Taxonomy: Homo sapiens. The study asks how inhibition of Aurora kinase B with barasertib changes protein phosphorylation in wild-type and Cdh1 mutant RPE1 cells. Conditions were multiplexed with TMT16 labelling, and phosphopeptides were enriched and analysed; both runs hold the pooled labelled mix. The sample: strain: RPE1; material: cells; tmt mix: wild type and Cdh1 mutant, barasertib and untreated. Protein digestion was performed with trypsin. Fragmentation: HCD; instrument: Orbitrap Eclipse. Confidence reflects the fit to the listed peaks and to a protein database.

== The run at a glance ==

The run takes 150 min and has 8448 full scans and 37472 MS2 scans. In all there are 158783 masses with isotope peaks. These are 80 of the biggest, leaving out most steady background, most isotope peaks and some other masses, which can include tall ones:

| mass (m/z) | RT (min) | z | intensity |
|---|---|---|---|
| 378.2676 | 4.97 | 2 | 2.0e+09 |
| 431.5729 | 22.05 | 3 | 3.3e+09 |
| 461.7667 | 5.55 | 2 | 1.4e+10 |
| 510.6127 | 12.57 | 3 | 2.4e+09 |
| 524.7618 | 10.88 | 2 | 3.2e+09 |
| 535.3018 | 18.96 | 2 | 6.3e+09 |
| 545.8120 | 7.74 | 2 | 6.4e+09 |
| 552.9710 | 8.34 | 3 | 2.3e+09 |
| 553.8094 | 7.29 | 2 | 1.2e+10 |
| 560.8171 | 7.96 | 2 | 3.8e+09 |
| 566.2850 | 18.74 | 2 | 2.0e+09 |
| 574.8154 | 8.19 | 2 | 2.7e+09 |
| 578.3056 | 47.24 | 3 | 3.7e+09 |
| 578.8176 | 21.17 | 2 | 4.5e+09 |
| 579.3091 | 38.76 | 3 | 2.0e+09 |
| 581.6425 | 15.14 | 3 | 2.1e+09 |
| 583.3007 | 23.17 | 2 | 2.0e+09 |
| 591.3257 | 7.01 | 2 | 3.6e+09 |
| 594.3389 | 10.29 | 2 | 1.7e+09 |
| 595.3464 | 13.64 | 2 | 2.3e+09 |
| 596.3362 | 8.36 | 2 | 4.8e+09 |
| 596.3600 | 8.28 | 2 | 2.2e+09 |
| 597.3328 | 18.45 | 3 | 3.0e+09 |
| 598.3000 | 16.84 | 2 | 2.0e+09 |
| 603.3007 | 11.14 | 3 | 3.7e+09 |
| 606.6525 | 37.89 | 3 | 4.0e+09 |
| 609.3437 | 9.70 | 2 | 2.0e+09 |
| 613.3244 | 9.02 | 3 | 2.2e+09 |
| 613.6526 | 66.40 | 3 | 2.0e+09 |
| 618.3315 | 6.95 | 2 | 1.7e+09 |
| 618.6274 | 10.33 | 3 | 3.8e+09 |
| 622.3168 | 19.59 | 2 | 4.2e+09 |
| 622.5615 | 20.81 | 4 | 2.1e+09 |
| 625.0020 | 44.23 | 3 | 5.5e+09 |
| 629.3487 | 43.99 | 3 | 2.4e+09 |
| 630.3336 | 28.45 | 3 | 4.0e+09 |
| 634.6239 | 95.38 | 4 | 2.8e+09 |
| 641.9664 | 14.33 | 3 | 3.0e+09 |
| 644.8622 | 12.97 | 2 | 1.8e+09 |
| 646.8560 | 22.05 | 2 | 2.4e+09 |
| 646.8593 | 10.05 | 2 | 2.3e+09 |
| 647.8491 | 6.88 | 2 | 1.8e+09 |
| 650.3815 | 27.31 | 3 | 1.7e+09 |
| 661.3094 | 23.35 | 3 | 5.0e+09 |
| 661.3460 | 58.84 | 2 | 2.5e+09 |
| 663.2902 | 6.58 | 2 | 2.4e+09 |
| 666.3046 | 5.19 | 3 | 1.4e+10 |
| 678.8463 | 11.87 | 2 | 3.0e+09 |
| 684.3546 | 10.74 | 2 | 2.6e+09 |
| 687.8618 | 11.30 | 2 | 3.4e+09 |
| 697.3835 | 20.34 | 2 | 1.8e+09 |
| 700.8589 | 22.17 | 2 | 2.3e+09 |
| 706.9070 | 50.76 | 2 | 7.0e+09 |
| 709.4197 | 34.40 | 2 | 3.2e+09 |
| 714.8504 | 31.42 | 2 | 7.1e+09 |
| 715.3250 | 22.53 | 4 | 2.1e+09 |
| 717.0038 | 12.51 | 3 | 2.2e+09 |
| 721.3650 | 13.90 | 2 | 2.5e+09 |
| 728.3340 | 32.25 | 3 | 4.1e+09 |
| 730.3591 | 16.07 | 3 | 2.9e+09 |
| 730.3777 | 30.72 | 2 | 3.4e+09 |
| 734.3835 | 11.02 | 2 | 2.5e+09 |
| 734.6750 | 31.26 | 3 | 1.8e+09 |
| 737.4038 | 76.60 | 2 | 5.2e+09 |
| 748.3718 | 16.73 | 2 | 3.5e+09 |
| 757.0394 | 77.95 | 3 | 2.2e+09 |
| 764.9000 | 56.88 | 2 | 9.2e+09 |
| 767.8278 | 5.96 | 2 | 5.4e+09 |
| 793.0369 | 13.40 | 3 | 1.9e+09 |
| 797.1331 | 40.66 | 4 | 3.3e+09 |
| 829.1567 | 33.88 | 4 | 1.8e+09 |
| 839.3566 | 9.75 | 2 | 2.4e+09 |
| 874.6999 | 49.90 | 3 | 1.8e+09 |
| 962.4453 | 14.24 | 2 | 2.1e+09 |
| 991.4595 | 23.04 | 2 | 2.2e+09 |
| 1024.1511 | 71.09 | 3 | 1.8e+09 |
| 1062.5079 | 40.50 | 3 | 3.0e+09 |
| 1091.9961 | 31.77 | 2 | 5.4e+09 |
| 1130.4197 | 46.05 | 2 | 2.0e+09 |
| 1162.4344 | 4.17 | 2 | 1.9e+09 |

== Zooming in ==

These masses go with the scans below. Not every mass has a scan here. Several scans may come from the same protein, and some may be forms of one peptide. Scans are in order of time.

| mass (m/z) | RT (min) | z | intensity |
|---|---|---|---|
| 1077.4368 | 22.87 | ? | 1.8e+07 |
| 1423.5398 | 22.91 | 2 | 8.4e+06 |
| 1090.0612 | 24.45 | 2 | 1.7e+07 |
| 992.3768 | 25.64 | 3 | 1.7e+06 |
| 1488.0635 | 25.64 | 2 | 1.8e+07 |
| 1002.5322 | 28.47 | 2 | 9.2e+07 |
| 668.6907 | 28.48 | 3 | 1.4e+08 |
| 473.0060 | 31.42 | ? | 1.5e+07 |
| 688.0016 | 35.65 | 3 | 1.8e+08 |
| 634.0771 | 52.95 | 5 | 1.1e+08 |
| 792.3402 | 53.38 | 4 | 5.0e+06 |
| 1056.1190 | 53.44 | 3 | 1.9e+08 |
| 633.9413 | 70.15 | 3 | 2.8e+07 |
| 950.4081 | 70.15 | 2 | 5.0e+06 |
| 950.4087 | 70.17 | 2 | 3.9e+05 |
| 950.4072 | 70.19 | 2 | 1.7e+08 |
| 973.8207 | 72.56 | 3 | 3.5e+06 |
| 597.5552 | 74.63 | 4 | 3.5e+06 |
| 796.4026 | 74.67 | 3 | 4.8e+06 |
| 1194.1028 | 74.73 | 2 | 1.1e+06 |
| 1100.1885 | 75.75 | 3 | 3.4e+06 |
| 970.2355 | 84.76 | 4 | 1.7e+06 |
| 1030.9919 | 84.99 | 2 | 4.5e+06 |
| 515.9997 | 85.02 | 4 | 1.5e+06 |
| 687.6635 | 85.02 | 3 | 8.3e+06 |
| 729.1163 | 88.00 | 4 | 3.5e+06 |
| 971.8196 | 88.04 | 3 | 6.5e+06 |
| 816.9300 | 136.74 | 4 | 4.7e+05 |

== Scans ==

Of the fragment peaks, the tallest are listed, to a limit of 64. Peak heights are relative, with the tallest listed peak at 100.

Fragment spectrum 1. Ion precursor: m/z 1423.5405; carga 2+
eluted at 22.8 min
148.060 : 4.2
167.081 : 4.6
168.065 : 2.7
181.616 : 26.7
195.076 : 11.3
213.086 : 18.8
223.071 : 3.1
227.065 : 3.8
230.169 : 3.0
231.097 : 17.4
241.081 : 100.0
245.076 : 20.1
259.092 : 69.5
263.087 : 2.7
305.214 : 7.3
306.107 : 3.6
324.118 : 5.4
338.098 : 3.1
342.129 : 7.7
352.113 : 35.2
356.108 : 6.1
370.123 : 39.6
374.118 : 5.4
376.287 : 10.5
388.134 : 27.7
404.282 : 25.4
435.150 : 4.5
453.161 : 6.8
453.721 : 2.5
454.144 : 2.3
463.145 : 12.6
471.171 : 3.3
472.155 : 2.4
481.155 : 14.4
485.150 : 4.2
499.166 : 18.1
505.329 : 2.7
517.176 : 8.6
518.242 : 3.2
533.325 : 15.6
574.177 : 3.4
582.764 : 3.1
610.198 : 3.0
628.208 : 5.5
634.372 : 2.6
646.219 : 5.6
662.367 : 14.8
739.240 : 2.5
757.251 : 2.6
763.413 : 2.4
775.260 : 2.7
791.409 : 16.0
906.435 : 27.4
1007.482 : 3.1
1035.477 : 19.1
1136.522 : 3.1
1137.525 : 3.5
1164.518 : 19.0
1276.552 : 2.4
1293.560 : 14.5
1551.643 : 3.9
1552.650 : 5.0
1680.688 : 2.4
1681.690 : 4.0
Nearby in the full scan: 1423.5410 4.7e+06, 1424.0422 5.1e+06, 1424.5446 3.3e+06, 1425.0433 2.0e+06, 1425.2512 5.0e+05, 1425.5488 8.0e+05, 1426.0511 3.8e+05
What it could be:
  [TMTpro]-VEEEDEEEEEEEEEEEEEED	0.99
Protein: High mobility group protein B3 (HMGB3, O15347)
Peaks accounted for:
245.076 y2-H2O
263.087 y2
305.214 cleaved tag
370.123 int(EEE-H2O)
374.118 y3-H2O
376.287 a1
388.134 int(EEE)
404.282 b1
505.329 a2
517.176 int(EEEE)
533.325 b2
634.372 a3
662.367 b3
763.413 a4
791.409 b4
906.435 b5
1007.482 a6
1035.477 b6
1136.522 a7
1137.525 a7 isotope
1164.518 b7
1293.560 b8
1551.643 b10
1552.650 b10 isotope
1680.688 b11
1681.690 b11 isotope

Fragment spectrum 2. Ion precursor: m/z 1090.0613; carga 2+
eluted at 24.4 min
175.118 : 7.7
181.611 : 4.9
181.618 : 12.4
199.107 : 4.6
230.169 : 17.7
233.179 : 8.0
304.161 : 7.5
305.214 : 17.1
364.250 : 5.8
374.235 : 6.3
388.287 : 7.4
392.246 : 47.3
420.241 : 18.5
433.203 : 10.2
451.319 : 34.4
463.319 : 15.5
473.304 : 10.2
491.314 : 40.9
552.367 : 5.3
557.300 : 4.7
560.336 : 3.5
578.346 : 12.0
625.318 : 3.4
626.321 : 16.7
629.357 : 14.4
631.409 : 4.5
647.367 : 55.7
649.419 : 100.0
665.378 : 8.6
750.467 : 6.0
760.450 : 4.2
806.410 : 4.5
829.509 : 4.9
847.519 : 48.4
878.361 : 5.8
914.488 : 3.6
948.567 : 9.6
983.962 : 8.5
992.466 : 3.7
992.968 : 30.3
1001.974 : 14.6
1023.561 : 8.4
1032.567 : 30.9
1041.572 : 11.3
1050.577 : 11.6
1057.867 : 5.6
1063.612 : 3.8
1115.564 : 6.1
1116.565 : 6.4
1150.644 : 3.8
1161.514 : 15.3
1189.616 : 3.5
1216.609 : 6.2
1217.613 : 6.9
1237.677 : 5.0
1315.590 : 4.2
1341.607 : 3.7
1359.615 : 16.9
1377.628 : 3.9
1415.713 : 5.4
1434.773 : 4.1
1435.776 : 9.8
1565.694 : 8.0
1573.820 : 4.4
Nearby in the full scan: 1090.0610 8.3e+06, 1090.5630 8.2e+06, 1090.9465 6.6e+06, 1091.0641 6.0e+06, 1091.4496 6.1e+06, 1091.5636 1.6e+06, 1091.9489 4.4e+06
What it could be:
  [TMTpro]-SVSS[Phospho]PTSSNTPTPTK[TMTpro]	0.80
  [TMTpro]-SVSSPT[Phospho]SSNTPTPTK[TMTpro]	0.05
  [TMTpro]-SVSSPTS[Phospho]SNTPTPTK[TMTpro]	0.05
Protein: Cytospin-B (SPECC1, Q5M775)
Peaks accounted for (best match):
199.107 int(PT)
305.214 cleaved tag
364.250 a1
392.246 b1
451.319 y1
463.319 a2
473.304 b2-H2O
491.314 b2
552.367 y2
560.336 b3-H2O
578.346 b3
631.409 y3-H2O
647.367 b4-H3PO4
649.419 y3
750.467 y4
829.509 y5-H2O
847.519 y5
948.567 y6
1434.773 y11

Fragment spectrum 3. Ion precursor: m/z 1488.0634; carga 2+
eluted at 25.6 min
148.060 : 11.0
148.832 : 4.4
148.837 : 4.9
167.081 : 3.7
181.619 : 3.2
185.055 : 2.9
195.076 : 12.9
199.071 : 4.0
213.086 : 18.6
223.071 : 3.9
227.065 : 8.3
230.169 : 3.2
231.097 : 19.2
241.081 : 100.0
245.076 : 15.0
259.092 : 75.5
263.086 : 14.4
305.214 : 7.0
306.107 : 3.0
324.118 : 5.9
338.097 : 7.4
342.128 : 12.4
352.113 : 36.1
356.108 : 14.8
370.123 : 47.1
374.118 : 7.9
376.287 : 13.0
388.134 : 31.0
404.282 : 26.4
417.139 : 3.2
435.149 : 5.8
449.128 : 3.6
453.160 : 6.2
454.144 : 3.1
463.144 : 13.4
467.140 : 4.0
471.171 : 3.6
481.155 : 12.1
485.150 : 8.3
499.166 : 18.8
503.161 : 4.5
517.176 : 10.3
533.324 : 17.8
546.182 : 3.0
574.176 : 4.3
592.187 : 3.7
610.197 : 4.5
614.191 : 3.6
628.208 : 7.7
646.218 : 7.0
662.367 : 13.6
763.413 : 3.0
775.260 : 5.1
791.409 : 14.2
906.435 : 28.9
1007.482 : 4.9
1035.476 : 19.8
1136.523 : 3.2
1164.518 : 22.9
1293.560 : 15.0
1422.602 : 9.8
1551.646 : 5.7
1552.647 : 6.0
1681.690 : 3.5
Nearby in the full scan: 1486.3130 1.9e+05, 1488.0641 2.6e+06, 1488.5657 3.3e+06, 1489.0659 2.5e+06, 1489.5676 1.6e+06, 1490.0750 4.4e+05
Compared with scan 1, this peptide measures about 129.05 Da heavier. Recurring here: that scan's b2, b3, b4, b5, b6, b7, b8 and b10.
What it could be:
  [TMTpro]-VEEEDEEEEEEEEEEEEEEDE	0.99
Protein: High mobility group protein B3 (HMGB3, O15347)
Peaks accounted for:
148.060 y1
245.076 y2-H2O
263.086 y2
305.214 cleaved tag
370.123 int(EEE-H2O)
374.118 y3-H2O
376.287 a1
388.134 int(EEE)
404.282 b1
503.161 y4-H2O
517.176 int(EEEE)
533.324 b2
662.367 b3
763.413 a4
791.409 b4
906.435 b5
1007.482 a6
1035.476 b6
1136.523 a7
1164.518 b7
1293.560 b8
1422.602 b9
1551.646 b10
1552.647 b10 isotope

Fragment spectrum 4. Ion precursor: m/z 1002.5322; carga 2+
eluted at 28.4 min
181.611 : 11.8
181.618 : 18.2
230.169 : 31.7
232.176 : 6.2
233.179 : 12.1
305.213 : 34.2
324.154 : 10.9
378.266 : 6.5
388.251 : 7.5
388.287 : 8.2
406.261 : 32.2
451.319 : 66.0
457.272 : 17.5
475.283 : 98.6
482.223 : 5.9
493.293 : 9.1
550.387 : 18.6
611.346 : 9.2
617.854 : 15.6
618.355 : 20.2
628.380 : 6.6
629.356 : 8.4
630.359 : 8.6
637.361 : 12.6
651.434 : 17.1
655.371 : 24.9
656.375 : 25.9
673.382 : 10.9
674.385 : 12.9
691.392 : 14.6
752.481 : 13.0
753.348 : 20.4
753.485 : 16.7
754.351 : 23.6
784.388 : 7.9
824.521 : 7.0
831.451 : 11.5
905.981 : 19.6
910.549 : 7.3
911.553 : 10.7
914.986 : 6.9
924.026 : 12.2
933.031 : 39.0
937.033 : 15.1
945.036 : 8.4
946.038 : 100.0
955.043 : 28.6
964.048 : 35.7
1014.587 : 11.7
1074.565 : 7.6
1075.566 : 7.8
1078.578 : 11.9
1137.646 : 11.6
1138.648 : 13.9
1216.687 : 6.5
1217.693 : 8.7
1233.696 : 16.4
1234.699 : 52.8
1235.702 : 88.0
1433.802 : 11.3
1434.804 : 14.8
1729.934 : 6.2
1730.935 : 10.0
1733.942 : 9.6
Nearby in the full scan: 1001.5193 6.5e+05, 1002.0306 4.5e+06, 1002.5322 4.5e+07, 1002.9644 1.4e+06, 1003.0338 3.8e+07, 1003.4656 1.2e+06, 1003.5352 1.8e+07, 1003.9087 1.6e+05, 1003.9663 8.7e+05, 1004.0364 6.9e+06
What it could be:
  [TMTpro]-TS[Phospho]PTPPESATTVK[TMTpro]	0.65
  [TMTpro]-TSPT[Phospho]PPESATTVK[TMTpro]	0.30
Protein: Cytospin-B (SPECC1, Q5M775)
Peaks accounted for (best match):
305.213 cleaved tag
324.154 int(PPE)
378.266 a1
406.261 b1
451.319 y1
475.283 b2-H3PO4
482.223 int(PPESA)
550.387 y2
651.434 y3
673.382 b4-H3PO4
752.481 y4
753.348 b4-H2O
910.549 y6
1233.696 y9

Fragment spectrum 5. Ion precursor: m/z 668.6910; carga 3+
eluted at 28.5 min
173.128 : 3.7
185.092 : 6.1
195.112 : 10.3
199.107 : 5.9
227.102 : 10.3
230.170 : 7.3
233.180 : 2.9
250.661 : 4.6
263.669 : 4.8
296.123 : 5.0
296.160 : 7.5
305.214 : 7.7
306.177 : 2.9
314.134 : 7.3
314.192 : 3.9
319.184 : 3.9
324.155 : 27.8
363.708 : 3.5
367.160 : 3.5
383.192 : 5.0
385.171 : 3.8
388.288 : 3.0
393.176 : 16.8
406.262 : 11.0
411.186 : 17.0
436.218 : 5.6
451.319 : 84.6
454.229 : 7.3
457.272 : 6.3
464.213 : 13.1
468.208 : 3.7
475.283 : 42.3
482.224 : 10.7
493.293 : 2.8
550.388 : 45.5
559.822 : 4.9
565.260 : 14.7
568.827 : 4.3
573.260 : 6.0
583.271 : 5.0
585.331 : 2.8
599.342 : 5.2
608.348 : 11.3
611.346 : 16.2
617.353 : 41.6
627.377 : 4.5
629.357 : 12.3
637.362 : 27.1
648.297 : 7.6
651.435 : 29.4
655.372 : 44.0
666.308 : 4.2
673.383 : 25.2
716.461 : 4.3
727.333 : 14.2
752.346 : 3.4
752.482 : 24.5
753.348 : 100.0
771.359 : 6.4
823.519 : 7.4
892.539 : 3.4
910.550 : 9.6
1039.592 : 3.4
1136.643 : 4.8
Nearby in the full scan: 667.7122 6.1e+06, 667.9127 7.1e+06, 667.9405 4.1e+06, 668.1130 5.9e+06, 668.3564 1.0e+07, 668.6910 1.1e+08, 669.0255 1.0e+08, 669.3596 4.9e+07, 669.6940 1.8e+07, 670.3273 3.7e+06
What it could be:
  [TMTpro]-TS[Phospho]PTPPESATTVK[TMTpro]	0.98
Protein: Cytospin-B (SPECC1, Q5M775)
Peaks accounted for:
195.112 int(PP)
199.107 int(PT)
227.102 int(PE)
296.123 int(PES-H2O)
296.160 int(PTP)
305.214 cleaved tag
314.134 int(PES)
324.155 int(PPE)
385.171 int(PESA)
406.262 b1
411.186 int(PPES)
451.319 y1
475.283 b2-H3PO4
482.224 int(PPESA)
550.388 y2
559.822 y8-H2O^2+
568.827 y8^2+
573.260 b2
583.271 int(PPESAT)
608.348 y9-H2O^2+
617.353 y9^2+
651.435 y3
673.383 b4-H3PO4
752.482 y4
753.348 b4-H2O
771.359 b4
823.519 y5
892.539 y6-H2O
910.550 y6
1039.592 y7
1136.643 y8

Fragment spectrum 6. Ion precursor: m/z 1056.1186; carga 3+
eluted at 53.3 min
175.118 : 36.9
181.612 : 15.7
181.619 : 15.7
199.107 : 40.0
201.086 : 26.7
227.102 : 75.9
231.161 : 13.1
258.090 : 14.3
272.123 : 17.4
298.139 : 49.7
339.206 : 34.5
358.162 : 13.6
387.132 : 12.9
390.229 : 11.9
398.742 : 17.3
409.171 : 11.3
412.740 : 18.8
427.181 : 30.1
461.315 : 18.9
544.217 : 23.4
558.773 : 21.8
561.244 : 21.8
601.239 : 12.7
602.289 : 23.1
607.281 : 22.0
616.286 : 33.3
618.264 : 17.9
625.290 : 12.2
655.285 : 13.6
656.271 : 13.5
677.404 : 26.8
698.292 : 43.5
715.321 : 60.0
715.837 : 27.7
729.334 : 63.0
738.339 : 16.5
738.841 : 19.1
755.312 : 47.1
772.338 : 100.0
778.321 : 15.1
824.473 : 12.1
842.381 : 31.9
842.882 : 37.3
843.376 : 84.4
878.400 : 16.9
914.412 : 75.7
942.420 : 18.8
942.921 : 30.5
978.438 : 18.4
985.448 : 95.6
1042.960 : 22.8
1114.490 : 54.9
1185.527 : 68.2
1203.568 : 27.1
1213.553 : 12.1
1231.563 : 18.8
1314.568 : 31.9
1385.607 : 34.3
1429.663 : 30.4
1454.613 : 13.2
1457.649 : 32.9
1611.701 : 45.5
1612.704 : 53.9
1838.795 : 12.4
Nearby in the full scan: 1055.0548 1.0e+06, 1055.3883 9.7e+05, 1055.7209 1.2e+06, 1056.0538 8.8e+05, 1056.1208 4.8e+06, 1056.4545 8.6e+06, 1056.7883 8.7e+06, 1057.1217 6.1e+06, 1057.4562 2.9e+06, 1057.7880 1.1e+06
What it could be:
  [TMTpro]-RFS[Phospho]FC[Carbamidomethyl]C[Carbamidomethyl]SPEPEAEAEAAAGPGPC[Carbamidomethyl]ER	0.98
Protein: Sequestosome-1 (SQSTM1, Q13501)
Peaks accounted for:
175.118 y1
199.107 int(PE-CO)
201.086 int(EA)
227.102 int(PE)
231.161 b1^2+
258.090 int(PC[Carbamidomethyl])
272.123 y4-H2O^2+
298.139 int(PEA)
339.206 b3-H3PO4^2+
358.162 y6^2+
387.132 int(PC[Carbamidomethyl]E)
412.740 b4-H3PO4^2+
427.181 int(EPEA)
461.315 b1
544.217 y4-NH3
561.244 y4
601.239 y5-NH3
616.286 b7-H3PO4^2+
618.264 y5
656.271 b7-H2O^2+
677.404 b3-H3PO4
698.292 y6-NH3
715.321 y6
729.334 b9-H3PO4^2+
755.312 y7-NH3
772.338 y7
778.321 b9^2+
824.473 b4-H3PO4
842.381 b11-H3PO4^2+
842.882 b11-H3PO4^2+ isotope
843.376 y8
914.412 y9
942.420 b13-H3PO4^2+
942.921 b13-H3PO4^2+ isotope
985.448 y10
1114.490 y11
1185.527 y12
1231.563 b7-H3PO4
1314.568 y13
1385.607 y14
1457.649 b9-H3PO4
1611.701 y16
1612.704 y16 isotope

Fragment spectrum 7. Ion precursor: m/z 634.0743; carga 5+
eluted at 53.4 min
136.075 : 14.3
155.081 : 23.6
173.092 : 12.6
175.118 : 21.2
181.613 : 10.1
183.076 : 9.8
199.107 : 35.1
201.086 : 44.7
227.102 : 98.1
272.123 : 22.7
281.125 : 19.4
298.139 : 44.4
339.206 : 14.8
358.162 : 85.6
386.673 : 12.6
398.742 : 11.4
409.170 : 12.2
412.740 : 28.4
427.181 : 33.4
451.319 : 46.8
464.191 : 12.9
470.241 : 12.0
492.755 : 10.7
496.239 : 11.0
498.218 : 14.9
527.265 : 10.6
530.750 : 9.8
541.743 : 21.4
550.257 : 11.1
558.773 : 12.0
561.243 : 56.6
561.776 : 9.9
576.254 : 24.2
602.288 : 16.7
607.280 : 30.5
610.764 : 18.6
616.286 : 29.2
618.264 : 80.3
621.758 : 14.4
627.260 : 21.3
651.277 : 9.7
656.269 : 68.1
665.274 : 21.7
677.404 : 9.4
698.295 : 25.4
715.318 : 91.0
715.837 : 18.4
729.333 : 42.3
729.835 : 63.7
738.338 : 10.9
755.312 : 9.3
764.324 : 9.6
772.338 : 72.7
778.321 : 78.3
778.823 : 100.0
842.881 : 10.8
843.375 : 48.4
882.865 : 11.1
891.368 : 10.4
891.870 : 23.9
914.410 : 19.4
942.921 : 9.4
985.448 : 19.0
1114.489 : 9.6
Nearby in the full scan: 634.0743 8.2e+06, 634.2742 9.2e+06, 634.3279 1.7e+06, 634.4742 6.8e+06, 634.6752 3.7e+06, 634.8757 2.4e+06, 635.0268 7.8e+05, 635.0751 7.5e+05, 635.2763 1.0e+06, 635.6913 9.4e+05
Same neutral mass as scan 6, in a different charge state and at about the same time. Recurring here: scan 6's y5, y6, y6^2+, y7, y8, y9, y10 and y11.
What it could be:
  [TMTpro]-RFS[Phospho]FC[Carbamidomethyl]C[Carbamidomethyl]SPEPEAEAEAAAGPGPC[Carbamidomethyl]ER	0.99
Protein: Sequestosome-1 (SQSTM1, Q13501)
Peaks accounted for:
155.081 int(GP)
173.092 int(EA-CO)
175.118 y1
183.076 int(EA-H2O)
199.107 int(PE-CO)
201.086 int(EA)
227.102 int(PE)
272.123 y4-H2O^2+
281.125 y4^2+
298.139 int(PEA)
339.206 b3-H3PO4^2+
358.162 y6^2+
386.673 y7^2+
412.740 b4-H3PO4^2+
427.181 int(EPEA)
464.191 y3
492.755 b5-H3PO4^2+
498.218 int(PEAEA)
541.743 b5^2+
561.243 y4
616.286 b7-H3PO4^2+
618.264 y5
621.758 b6^2+
627.260 int(PEAEAE)
656.269 b7-H2O^2+
665.274 b7^2+
677.404 b3-H3PO4
698.295 y6-NH3
715.318 y6
729.333 b9-H3PO4^2+
729.835 b9-H3PO4^2+ isotope
755.312 y7-NH3
772.338 y7
778.321 b9^2+
778.823 b9^2+ isotope
843.375 y8
891.368 b11^2+
914.410 y9
985.448 y10
1114.489 y11

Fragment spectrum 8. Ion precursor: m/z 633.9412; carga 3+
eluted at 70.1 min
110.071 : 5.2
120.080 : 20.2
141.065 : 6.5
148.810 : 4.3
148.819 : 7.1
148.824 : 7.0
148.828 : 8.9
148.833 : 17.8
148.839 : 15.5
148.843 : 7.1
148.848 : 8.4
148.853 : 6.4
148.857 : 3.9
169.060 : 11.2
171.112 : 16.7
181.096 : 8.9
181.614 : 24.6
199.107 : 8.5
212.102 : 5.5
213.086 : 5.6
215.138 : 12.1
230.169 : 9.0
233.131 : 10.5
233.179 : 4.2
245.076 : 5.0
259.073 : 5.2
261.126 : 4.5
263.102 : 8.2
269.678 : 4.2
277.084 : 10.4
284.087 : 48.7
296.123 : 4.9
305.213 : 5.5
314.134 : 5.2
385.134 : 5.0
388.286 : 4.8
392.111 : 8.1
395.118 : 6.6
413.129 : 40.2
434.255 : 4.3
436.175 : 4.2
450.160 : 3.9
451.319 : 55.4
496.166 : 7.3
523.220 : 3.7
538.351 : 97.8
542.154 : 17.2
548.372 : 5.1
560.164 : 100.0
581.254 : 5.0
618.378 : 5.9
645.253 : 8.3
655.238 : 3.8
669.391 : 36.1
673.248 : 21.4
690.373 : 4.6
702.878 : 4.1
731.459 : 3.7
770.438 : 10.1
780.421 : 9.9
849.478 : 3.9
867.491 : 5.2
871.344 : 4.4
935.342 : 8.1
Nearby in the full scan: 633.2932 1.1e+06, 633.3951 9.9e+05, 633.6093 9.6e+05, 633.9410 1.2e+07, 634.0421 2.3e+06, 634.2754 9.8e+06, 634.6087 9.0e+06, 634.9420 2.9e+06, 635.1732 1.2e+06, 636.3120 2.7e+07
What it could be:
  [Acetyl]-S[Phospho]GDEM[Oxidation]IFDPTMSK[TMTpro]	0.99
Protein: Eukaryotic translation initiation factor 2 subunit 2 (EIF2S2, P20042)
Peaks accounted for:
120.080 Imm-F
169.060 b2-H3PO4
171.112 int(PT-CO)
181.096 int(PT-H2O)
199.107 int(PT)
213.086 int(DP)
233.131 int(M[Oxidation]I-CO)
245.076 int(DE)
259.073 int(EM[Oxidation]-H2O)
261.126 int(M[Oxidation]I)
263.102 int(FD)
269.678 y2^2+
277.084 int(EM[Oxidation])
284.087 b3-H3PO4
296.123 int(DPT-H2O)
305.213 cleaved tag
314.134 int(DPT)
392.111 int(DEM[Oxidation])
413.129 b4-H3PO4
451.319 y1
523.220 int(M[Oxidation]IFD)
538.351 y2
560.164 b5-H3PO4
669.391 y3
673.248 b6-H3PO4
770.438 y4
849.478 y5-H2O
867.491 y5
935.342 b8-H3PO4

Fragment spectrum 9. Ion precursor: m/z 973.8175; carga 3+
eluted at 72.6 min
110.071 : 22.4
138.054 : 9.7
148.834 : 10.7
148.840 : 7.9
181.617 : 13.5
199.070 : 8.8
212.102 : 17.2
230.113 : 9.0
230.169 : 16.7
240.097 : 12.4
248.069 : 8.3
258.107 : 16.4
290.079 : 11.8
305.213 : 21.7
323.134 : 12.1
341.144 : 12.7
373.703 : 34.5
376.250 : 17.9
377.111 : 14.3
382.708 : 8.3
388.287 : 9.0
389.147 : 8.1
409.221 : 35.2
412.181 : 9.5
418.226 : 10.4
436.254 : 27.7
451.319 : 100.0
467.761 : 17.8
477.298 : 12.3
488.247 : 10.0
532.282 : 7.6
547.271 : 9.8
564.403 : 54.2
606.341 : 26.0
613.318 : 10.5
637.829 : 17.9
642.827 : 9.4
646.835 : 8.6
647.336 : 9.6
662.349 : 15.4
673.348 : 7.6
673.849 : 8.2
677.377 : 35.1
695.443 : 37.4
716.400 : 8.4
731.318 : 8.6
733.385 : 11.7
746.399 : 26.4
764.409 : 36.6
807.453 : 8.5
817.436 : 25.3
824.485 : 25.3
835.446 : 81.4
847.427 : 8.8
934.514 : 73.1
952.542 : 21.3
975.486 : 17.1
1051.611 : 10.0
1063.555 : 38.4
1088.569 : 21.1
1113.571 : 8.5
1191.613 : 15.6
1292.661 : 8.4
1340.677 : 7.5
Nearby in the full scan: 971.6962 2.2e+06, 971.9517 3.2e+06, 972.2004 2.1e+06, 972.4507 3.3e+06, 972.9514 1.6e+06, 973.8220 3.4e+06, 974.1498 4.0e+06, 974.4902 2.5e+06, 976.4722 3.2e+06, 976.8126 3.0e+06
What it could be:
  [TMTpro]-ATEASAVEQTAESC[Carbamidomethyl]EVQEMLK[TMTpro]	0.90
Protein: Cytospin-B (SPECC1, Q5M775)
Peaks accounted for:
212.102 int(QT-H2O)
230.113 int(QT)
240.097 int(EQ-H2O)
248.069 int(SC[Carbamidomethyl])
258.107 int(EQ)
290.079 int(C[Carbamidomethyl]E)
305.213 cleaved tag
376.250 b1
377.111 int(ESC[Carbamidomethyl])
389.147 int(C[Carbamidomethyl]EV)
451.319 y1
477.298 b2
564.403 y2
606.341 b3
677.377 b4
695.443 y3
746.399 b5-H2O
764.409 b5
807.453 y4-NH3
817.436 b6-H2O
824.485 y4
835.446 b6
934.514 b7
952.542 y5
1051.611 y6
1063.555 b8
1191.613 b9
1292.661 b10
1340.677 y8

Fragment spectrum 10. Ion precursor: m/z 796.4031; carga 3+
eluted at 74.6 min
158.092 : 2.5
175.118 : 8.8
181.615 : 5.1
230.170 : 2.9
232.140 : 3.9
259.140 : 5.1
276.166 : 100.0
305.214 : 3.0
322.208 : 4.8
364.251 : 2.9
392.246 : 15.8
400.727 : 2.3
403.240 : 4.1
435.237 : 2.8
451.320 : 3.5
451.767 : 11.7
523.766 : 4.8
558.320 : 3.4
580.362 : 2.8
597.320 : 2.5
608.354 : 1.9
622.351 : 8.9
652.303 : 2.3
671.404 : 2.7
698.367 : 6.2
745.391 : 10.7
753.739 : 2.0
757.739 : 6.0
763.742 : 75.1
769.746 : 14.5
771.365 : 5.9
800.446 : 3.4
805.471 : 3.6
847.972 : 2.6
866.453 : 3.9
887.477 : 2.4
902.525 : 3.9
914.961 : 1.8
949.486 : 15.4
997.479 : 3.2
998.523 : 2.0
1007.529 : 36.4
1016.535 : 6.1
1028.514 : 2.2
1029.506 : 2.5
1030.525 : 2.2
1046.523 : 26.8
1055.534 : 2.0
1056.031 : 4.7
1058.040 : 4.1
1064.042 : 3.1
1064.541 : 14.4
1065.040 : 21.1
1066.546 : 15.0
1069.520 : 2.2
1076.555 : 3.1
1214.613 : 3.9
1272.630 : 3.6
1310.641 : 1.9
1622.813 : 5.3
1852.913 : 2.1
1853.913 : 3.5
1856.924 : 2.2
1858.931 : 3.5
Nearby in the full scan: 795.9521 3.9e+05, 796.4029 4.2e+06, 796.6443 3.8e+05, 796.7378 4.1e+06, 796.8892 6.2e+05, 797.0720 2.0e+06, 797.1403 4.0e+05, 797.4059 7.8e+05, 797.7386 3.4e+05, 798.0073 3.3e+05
What it could be:
  [TMTpro]-SPS[Phospho]LESLSRPPSLGFGDTR	0.90
  [TMTpro]-S[Phospho]PSLESLSRPPSLGFGDTR	0.05
Protein: Cytospin-B (SPECC1, Q5M775)
Peaks accounted for (best match):
158.092 y1-NH3
175.118 y1
259.140 y2-NH3
276.166 y2
305.214 cleaved tag
364.251 a1
392.246 b1
523.766 y10^2+
558.320 b3-H3PO4
622.351 b9-H3PO4^2+
652.303 y6
671.404 b4-H3PO4
745.391 y14^2+
763.742 parent-H3PO4^3+
800.446 b5-H3PO4
847.972 b14-H3PO4^2+
866.453 y16^2+
887.477 b6-H3PO4
1007.529 b17-H3PO4^2+
1028.514 y10-H2O
1029.506 y10-NH3
1046.523 y10
1272.630 y12-NH3
1622.813 b12

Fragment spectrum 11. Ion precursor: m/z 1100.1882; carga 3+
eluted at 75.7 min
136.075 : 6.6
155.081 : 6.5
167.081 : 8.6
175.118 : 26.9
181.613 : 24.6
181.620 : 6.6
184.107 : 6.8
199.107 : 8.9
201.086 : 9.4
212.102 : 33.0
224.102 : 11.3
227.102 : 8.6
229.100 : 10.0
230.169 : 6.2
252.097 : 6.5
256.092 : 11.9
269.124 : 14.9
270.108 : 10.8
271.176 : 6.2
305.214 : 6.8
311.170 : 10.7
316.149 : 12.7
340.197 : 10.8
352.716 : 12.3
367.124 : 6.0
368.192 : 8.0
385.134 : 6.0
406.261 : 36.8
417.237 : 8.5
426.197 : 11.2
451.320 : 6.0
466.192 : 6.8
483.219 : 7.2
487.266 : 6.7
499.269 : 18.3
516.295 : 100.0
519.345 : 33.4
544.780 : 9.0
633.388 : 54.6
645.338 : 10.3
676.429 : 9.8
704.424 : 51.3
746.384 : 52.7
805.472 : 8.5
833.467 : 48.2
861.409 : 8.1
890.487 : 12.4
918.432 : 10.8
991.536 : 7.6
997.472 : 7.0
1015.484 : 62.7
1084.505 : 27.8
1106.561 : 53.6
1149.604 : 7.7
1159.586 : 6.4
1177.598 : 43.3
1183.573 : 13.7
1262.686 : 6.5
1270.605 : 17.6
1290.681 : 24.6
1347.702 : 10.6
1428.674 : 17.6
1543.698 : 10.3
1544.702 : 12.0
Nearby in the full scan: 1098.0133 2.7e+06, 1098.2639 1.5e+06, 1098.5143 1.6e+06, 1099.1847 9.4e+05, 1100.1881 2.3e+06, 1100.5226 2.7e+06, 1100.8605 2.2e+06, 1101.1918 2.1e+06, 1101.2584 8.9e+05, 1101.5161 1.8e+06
What it could be:
  [TMTpro]-TLNAEGTDALGPNVDGTSVS[Phospho]PGDTEPMIR	0.99
Protein: Cytospin-B (SPECC1, Q5M775)
Peaks accounted for:
155.081 int(GP)
175.118 y1
184.107 int(PN-CO)
199.107 int(EP-CO)
201.086 int(AE)
212.102 int(PN)
227.102 int(EP)
229.100 int(PM)
269.124 int(GPN)
270.108 int(PGD)
271.176 y2-NH3
305.214 cleaved tag
311.170 int(PNV)
368.192 int(GPNV)
406.261 b1
426.197 int(PNVD)
483.219 int(PNVDG)
499.269 y4-NH3
516.295 y4
519.345 b2
633.388 b3
645.338 y5
676.429 a4
704.424 b4
746.384 y6
805.472 a5
833.467 b5
861.409 y7
890.487 b6
918.432 y8
991.536 b7
997.472 y9-H2O
1015.484 y9
1084.505 y10-H3PO4
1106.561 b8
1149.604 a9
1159.586 b9-H2O
1177.598 b9
1183.573 y11-H3PO4
1262.686 a10
1270.605 y12-H3PO4
1290.681 b10
1347.702 b11
1428.674 y14-H3PO4
1543.698 y15-H3PO4
1544.702 y15-H3PO4 isotope

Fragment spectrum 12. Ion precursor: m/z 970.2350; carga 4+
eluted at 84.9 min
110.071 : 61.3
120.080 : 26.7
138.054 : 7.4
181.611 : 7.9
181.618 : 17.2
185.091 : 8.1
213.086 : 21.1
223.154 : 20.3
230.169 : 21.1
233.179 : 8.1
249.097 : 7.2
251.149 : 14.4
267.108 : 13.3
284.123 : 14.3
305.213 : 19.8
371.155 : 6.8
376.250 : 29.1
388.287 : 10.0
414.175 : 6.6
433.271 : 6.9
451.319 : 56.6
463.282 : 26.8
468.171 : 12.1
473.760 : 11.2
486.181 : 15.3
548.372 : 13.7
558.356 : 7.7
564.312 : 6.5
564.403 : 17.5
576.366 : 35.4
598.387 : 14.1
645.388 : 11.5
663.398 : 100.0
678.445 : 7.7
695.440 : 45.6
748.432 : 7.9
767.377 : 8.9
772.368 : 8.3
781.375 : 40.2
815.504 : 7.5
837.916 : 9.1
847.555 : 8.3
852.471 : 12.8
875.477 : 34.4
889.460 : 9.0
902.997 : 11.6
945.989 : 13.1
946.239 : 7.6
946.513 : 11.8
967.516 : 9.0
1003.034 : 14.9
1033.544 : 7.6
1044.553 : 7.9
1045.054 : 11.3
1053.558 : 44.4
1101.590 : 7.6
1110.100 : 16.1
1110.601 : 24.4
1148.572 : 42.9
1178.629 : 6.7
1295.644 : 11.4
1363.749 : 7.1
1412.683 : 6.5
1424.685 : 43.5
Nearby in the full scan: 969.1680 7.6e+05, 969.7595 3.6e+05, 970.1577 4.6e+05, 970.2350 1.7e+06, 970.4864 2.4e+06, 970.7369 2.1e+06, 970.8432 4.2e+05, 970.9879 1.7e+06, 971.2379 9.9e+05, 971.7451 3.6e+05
What it could be:
  [TMTpro]-ASLSPDASDFEHITAETPSRPLSSTS[Phospho]NPFK[TMTpro]	0.30
  [TMTpro]-ASLSPDASDFEHITAETPSRPLS[Phospho]STSNPFK[TMTpro]	0.25
  [TMTpro]-ASLSPDASDFEHITAETPSRPLSS[Phospho]TSNPFK[TMTpro]	0.20
  [TMTpro]-ASLSPDASDFEHITAETPSRPLSST[Phospho]SNPFK[TMTpro]	0.10
Protein: Cytospin-B (SPECC1, Q5M775)
Peaks accounted for (best match):
110.071 Imm-H
120.080 Imm-F
185.091 int(SP)
213.086 int(PD)
223.154 int(HI-CO)
249.097 int(EH-H2O)
251.149 int(HI)
267.108 int(EH)
284.123 int(PDA)
305.213 cleaved tag
371.155 int(SPDA)
376.250 b1
414.175 int(FEH)
451.319 y1
463.282 b2
486.181 int(PDASD)
548.372 a3
558.356 b3-H2O
576.366 b3
598.387 y2
645.388 b4-H2O
663.398 b4
695.440 y3
772.368 b12-H2O^2+
781.375 b12^2+
837.916 b13^2+
852.471 y13-H3PO4^2+
875.477 b6
902.997 y14-H3PO4^2+
946.513 b7
967.516 y15-H3PO4^2+
1003.034 y16-H3PO4^2+
1033.544 b8
1053.558 y17-H3PO4^2+
1110.100 y18-H3PO4^2+
1110.601 y18-H3PO4^2+ isotope
1148.572 b9
1178.629 y19-H3PO4^2+
1295.644 b10
1363.749 y10-H3PO4
1424.685 b11

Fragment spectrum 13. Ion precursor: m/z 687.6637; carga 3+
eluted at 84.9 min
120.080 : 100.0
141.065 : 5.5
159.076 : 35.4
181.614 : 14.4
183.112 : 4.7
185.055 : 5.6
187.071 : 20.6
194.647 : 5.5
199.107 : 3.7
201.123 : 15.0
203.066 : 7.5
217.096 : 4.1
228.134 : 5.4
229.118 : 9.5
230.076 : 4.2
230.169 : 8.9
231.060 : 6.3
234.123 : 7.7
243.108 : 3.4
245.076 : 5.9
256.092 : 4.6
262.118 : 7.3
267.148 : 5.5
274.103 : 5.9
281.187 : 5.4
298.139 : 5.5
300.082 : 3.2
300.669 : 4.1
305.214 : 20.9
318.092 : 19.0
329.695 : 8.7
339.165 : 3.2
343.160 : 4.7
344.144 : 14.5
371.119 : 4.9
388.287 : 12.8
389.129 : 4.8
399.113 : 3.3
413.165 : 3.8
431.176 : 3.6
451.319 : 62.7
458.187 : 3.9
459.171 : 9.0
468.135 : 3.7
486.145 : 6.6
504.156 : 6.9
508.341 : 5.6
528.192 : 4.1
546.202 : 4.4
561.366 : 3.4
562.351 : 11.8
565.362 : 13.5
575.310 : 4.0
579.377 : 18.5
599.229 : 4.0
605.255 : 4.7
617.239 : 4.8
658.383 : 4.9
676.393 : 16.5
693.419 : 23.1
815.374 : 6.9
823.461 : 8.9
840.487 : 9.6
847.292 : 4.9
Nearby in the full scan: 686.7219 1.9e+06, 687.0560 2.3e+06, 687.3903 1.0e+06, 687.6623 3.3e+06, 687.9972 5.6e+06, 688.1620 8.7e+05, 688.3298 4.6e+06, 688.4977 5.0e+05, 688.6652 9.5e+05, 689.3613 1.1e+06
What it could be:
  DASDDLDDLNFFNQK[TMTpro]	0.99
Protein: Eukaryotic translation initiation factor 2 subunit 2 (EIF2S2, P20042)
Peaks accounted for:
120.080 Imm-F
159.076 a2
185.055 int(SD-H2O)
187.071 b2
201.123 int(DL-CO)
203.066 int(SD)
228.134 int(LN)
229.118 int(DL)
231.060 int(DD)
234.123 int(NF-CO)
243.108 int(NQ)
256.092 b3-H2O
262.118 int(NF)
274.103 b3
300.082 int(SDD-H2O)
305.214 cleaved tag
318.092 int(SDD)
343.160 int(DLN)
344.144 int(DDL)
371.119 b4-H2O
389.129 b4
431.176 int(SDDL)
451.319 y1
458.187 int(DDLN)
459.171 int(DDLD)
486.145 b5-H2O
504.156 b5
561.366 y2-H2O
562.351 y2-NH3
579.377 y2
599.229 b6-H2O
617.239 b6
676.393 y3-NH3
693.419 y3
823.461 y4-NH3
840.487 y4
847.292 b8

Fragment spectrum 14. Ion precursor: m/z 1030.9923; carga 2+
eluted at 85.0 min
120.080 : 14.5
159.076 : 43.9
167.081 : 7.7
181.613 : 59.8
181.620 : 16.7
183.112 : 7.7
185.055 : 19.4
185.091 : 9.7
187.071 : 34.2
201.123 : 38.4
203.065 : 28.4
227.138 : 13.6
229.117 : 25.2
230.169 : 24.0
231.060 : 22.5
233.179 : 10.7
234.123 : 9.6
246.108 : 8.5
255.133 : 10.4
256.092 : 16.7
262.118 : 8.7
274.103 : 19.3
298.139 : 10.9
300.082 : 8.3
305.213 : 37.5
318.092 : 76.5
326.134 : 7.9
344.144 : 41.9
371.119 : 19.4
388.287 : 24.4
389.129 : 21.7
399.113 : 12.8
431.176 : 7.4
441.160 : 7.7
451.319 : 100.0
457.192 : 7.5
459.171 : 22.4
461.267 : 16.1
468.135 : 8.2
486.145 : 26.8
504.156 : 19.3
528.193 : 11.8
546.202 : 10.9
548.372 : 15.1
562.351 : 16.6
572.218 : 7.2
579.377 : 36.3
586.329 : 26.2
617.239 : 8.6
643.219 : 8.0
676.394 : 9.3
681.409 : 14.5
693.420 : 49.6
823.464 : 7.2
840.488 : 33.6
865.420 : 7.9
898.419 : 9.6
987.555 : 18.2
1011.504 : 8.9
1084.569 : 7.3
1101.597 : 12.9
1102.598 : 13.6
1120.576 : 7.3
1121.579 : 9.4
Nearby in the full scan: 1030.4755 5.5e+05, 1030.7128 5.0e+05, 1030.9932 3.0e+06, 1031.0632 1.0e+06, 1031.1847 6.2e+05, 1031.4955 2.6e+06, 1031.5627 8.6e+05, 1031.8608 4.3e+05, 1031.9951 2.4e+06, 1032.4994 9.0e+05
Same neutral mass as scan 13, at another charge and at about the same time. The peaks in common include that scan's b3, b4, b5, b6, y1, y2, y3 and y4.
What it could be:
  DASDDLDDLNFFNQK[TMTpro]	0.99
Protein: Eukaryotic translation initiation factor 2 subunit 2 (EIF2S2, P20042)
Peaks accounted for:
120.080 Imm-F
159.076 a2
185.055 int(SD-H2O)
187.071 b2
201.123 int(DL-CO)
203.065 int(SD)
229.117 int(DL)
231.060 int(DD)
234.123 int(NF-CO)
246.108 a3
256.092 b3-H2O
262.118 int(NF)
274.103 b3
300.082 int(SDD-H2O)
305.213 cleaved tag
318.092 int(SDD)
344.144 int(DDL)
371.119 b4-H2O
389.129 b4
431.176 int(SDDL)
451.319 y1
459.171 int(DDLD)
486.145 b5-H2O
504.156 b5
562.351 y2-NH3
579.377 y2
617.239 b6
676.394 y3-NH3
693.420 y3
823.464 y4-NH3
840.488 y4
987.555 y5
1084.569 y6-NH3
1101.597 y6
1102.598 y6 isotope

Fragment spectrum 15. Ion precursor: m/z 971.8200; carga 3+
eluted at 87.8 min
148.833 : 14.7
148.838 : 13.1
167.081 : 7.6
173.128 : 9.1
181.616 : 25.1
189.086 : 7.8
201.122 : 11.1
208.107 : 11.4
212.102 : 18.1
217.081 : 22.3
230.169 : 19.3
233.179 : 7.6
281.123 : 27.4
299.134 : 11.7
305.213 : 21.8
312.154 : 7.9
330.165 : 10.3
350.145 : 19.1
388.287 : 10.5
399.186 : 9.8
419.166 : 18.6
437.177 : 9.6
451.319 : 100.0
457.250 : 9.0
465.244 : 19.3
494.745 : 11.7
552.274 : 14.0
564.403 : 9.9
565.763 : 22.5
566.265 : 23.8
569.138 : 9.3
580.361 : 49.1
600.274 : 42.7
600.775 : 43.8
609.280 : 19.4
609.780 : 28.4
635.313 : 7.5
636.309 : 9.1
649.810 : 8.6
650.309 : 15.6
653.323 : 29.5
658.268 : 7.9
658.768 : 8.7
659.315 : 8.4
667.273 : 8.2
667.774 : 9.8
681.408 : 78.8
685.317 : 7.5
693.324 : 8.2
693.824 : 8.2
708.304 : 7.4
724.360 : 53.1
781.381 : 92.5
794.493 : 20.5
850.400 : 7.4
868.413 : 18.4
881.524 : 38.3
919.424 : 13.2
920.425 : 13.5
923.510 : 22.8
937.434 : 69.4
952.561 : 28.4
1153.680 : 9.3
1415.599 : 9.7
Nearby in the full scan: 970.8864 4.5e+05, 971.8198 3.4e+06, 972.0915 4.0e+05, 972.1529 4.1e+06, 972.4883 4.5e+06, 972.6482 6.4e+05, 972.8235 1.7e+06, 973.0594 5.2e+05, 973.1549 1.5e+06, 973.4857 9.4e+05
What it could be:
  [TMTpro]-C[Carbamidomethyl]STAGSS[Phospho]PNSVSELSLASLTEK[TMTpro]	0.95
Protein: Cytospin-B (SPECC1, Q5M775)
Peaks accounted for:
173.128 int(LS-CO)
189.086 int(ST)
201.122 int(LS)
212.102 int(PN)
217.081 int(SE)
281.123 int(PNS-H2O)
299.134 int(PNS)
305.213 cleaved tag
312.154 int(SEL-H2O)
330.165 int(SEL)
451.319 y1
465.244 b1
552.274 b2
580.361 y2
635.313 b3-H2O
653.323 b3
681.408 y3
724.360 b4
781.381 b5
794.493 y4
850.400 b6-H2O
868.413 b6
881.524 y5
937.434 b7-H3PO4
952.561 y6

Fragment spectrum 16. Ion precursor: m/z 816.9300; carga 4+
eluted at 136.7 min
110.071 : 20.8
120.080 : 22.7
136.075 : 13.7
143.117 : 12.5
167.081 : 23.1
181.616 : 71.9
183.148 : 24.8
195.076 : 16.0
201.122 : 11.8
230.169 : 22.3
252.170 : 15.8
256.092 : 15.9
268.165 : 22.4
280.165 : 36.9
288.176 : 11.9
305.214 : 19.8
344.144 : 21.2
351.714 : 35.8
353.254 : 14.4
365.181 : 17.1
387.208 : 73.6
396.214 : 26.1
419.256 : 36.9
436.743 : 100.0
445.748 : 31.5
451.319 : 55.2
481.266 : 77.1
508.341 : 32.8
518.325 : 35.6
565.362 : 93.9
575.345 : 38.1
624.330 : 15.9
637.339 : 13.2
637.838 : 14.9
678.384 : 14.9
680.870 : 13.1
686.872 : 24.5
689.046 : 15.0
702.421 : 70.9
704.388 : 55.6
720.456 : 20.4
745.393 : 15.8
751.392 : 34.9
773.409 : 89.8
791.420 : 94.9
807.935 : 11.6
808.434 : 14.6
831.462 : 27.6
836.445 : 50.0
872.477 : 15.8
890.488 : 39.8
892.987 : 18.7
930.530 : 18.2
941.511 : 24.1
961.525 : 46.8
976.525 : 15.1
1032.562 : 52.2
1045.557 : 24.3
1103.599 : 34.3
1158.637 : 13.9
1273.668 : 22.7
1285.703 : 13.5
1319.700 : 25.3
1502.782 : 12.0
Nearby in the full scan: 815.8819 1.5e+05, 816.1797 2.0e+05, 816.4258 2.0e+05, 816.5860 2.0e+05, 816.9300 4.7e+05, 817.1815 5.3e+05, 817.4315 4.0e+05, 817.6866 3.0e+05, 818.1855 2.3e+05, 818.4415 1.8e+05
What it could be:
  [TMTpro]-NVGESVAAALS[Phospho]PLGIEVDIDVEHGGK[TMTpro]	0.99
Protein: Sequestosome-1 (SQSTM1, Q13501)
Peaks accounted for:
110.071 Imm-H
268.165 int(PLG)
305.214 cleaved tag
344.144 int(EVD)
351.714 y4^2+
419.256 b1
451.319 y1
508.341 y2
518.325 b2
565.362 y3
575.345 b3
637.339 y9^2+
637.838 y9^2+ isotope
686.872 y10^2+
702.421 y4
704.388 b4
751.392 y11^2+
773.409 b5-H2O
791.420 b5
807.935 y12^2+
808.434 y12^2+ isotope
831.462 y5
836.445 y13^2+
872.477 b6-H2O
890.488 b6
892.987 y14^2+
930.530 y6
941.511 y15^2+
961.525 b7
1032.562 b8
1045.557 y7
1103.599 b9
1158.637 y8
1273.668 y9
1285.703 b11-H3PO4

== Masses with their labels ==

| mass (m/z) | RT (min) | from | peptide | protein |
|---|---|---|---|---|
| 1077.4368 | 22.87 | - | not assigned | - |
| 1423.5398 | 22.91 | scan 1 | [TMTpro]-VEEEDEEEEEEEEEEEEEED | HMGB3 |
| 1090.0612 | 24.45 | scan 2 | [TMTpro]-SVSS[Phospho]PTSSNTPTPTK[TMTpro] (site uncertain) | SPECC1 |
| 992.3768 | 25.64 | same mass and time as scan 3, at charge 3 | [TMTpro]-VEEEDEEEEEEEEEEEEEEDE | HMGB3 |
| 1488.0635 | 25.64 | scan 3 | [TMTpro]-VEEEDEEEEEEEEEEEEEEDE | HMGB3 |
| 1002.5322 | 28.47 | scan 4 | [TMTpro]-TS[Phospho]PTPPESATTVK[TMTpro] (site uncertain) | SPECC1 |
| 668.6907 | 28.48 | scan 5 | [TMTpro]-TS[Phospho]PTPPESATTVK[TMTpro] | SPECC1 |
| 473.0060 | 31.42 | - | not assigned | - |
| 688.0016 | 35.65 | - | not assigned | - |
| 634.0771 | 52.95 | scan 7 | [TMTpro]-RFS[Phospho]FC[Carbamidomethyl]C[Carbamidomethyl]SPEPEAEAEAAAGPGPC[Carbamidomethyl]ER | SQSTM1 |
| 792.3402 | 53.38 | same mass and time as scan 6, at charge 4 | [TMTpro]-RFS[Phospho]FC[Carbamidomethyl]C[Carbamidomethyl]SPEPEAEAEAAAGPGPC[Carbamidomethyl]ER | SQSTM1 |
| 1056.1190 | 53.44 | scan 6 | [TMTpro]-RFS[Phospho]FC[Carbamidomethyl]C[Carbamidomethyl]SPEPEAEAEAAAGPGPC[Carbamidomethyl]ER | SQSTM1 |
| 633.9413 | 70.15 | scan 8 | [Acetyl]-S[Phospho]GDEM[Oxidation]IFDPTMSK[TMTpro] | EIF2S2 |
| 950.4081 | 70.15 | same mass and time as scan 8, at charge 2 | [Acetyl]-S[Phospho]GDEM[Oxidation]IFDPTMSK[TMTpro] | EIF2S2 |
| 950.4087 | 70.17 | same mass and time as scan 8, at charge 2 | [Acetyl]-S[Phospho]GDEM[Oxidation]IFDPTMSK[TMTpro] | EIF2S2 |
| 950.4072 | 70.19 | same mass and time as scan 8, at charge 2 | [Acetyl]-S[Phospho]GDEM[Oxidation]IFDPTMSK[TMTpro] | EIF2S2 |
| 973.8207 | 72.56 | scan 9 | [TMTpro]-ATEASAVEQTAESC[Carbamidomethyl]EVQEMLK[TMTpro] | SPECC1 |
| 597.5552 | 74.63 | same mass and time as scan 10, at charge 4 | [TMTpro]-SPS[Phospho]LESLSRPPSLGFGDTR (site uncertain) | SPECC1 |
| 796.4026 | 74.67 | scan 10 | [TMTpro]-SPS[Phospho]LESLSRPPSLGFGDTR (site uncertain) | SPECC1 |
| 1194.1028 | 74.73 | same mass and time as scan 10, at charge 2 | [TMTpro]-SPS[Phospho]LESLSRPPSLGFGDTR (site uncertain) | SPECC1 |
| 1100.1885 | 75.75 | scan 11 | [TMTpro]-TLNAEGTDALGPNVDGTSVS[Phospho]PGDTEPMIR | SPECC1 |
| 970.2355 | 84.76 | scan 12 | [TMTpro]-ASLSPDASDFEHITAETPSRPLSSTS[Phospho]NPFK[TMTpro] (site uncertain) | SPECC1 |
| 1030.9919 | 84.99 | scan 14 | DASDDLDDLNFFNQK[TMTpro] | EIF2S2 |
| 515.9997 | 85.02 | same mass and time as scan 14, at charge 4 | DASDDLDDLNFFNQK[TMTpro] | EIF2S2 |
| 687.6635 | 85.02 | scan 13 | DASDDLDDLNFFNQK[TMTpro] | EIF2S2 |
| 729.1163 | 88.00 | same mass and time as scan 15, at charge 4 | [TMTpro]-C[Carbamidomethyl]STAGSS[Phospho]PNSVSELSLASLTEK[TMTpro] | SPECC1 |
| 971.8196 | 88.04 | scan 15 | [TMTpro]-C[Carbamidomethyl]STAGSS[Phospho]PNSVSELSLASLTEK[TMTpro] | SPECC1 |
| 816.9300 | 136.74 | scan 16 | [TMTpro]-NVGESVAAALS[Phospho]PLGIEVDIDVEHGGK[TMTpro] | SQSTM1 |

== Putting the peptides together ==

- Scans 1 and 3: 2 peptides of High mobility group protein B3 (HMGB3, O15347). These scans cover residues 180-200 of its 200 residues.
- Scans 2, 4, 5, 9, 10, 11, 12 and 15: 7 peptides of Cytospin-B (SPECC1, Q5M775). These scans cover residues 131-145, 199-227, 322-351, 355-376, 565-585, 809-821 and 912-930 of its 1068 residues.
- Scans 6, 7 and 16: 2 peptides of Sequestosome-1 (SQSTM1, Q13501). These scans cover residues 22-46 and 239-264 of its 440 residues.
- Scans 8, 13 and 14: 2 peptides of Eukaryotic translation initiation factor 2 subunit 2 (EIF2S2, P20042). These scans cover residues 2-14 and 65-79 of its 333 residues.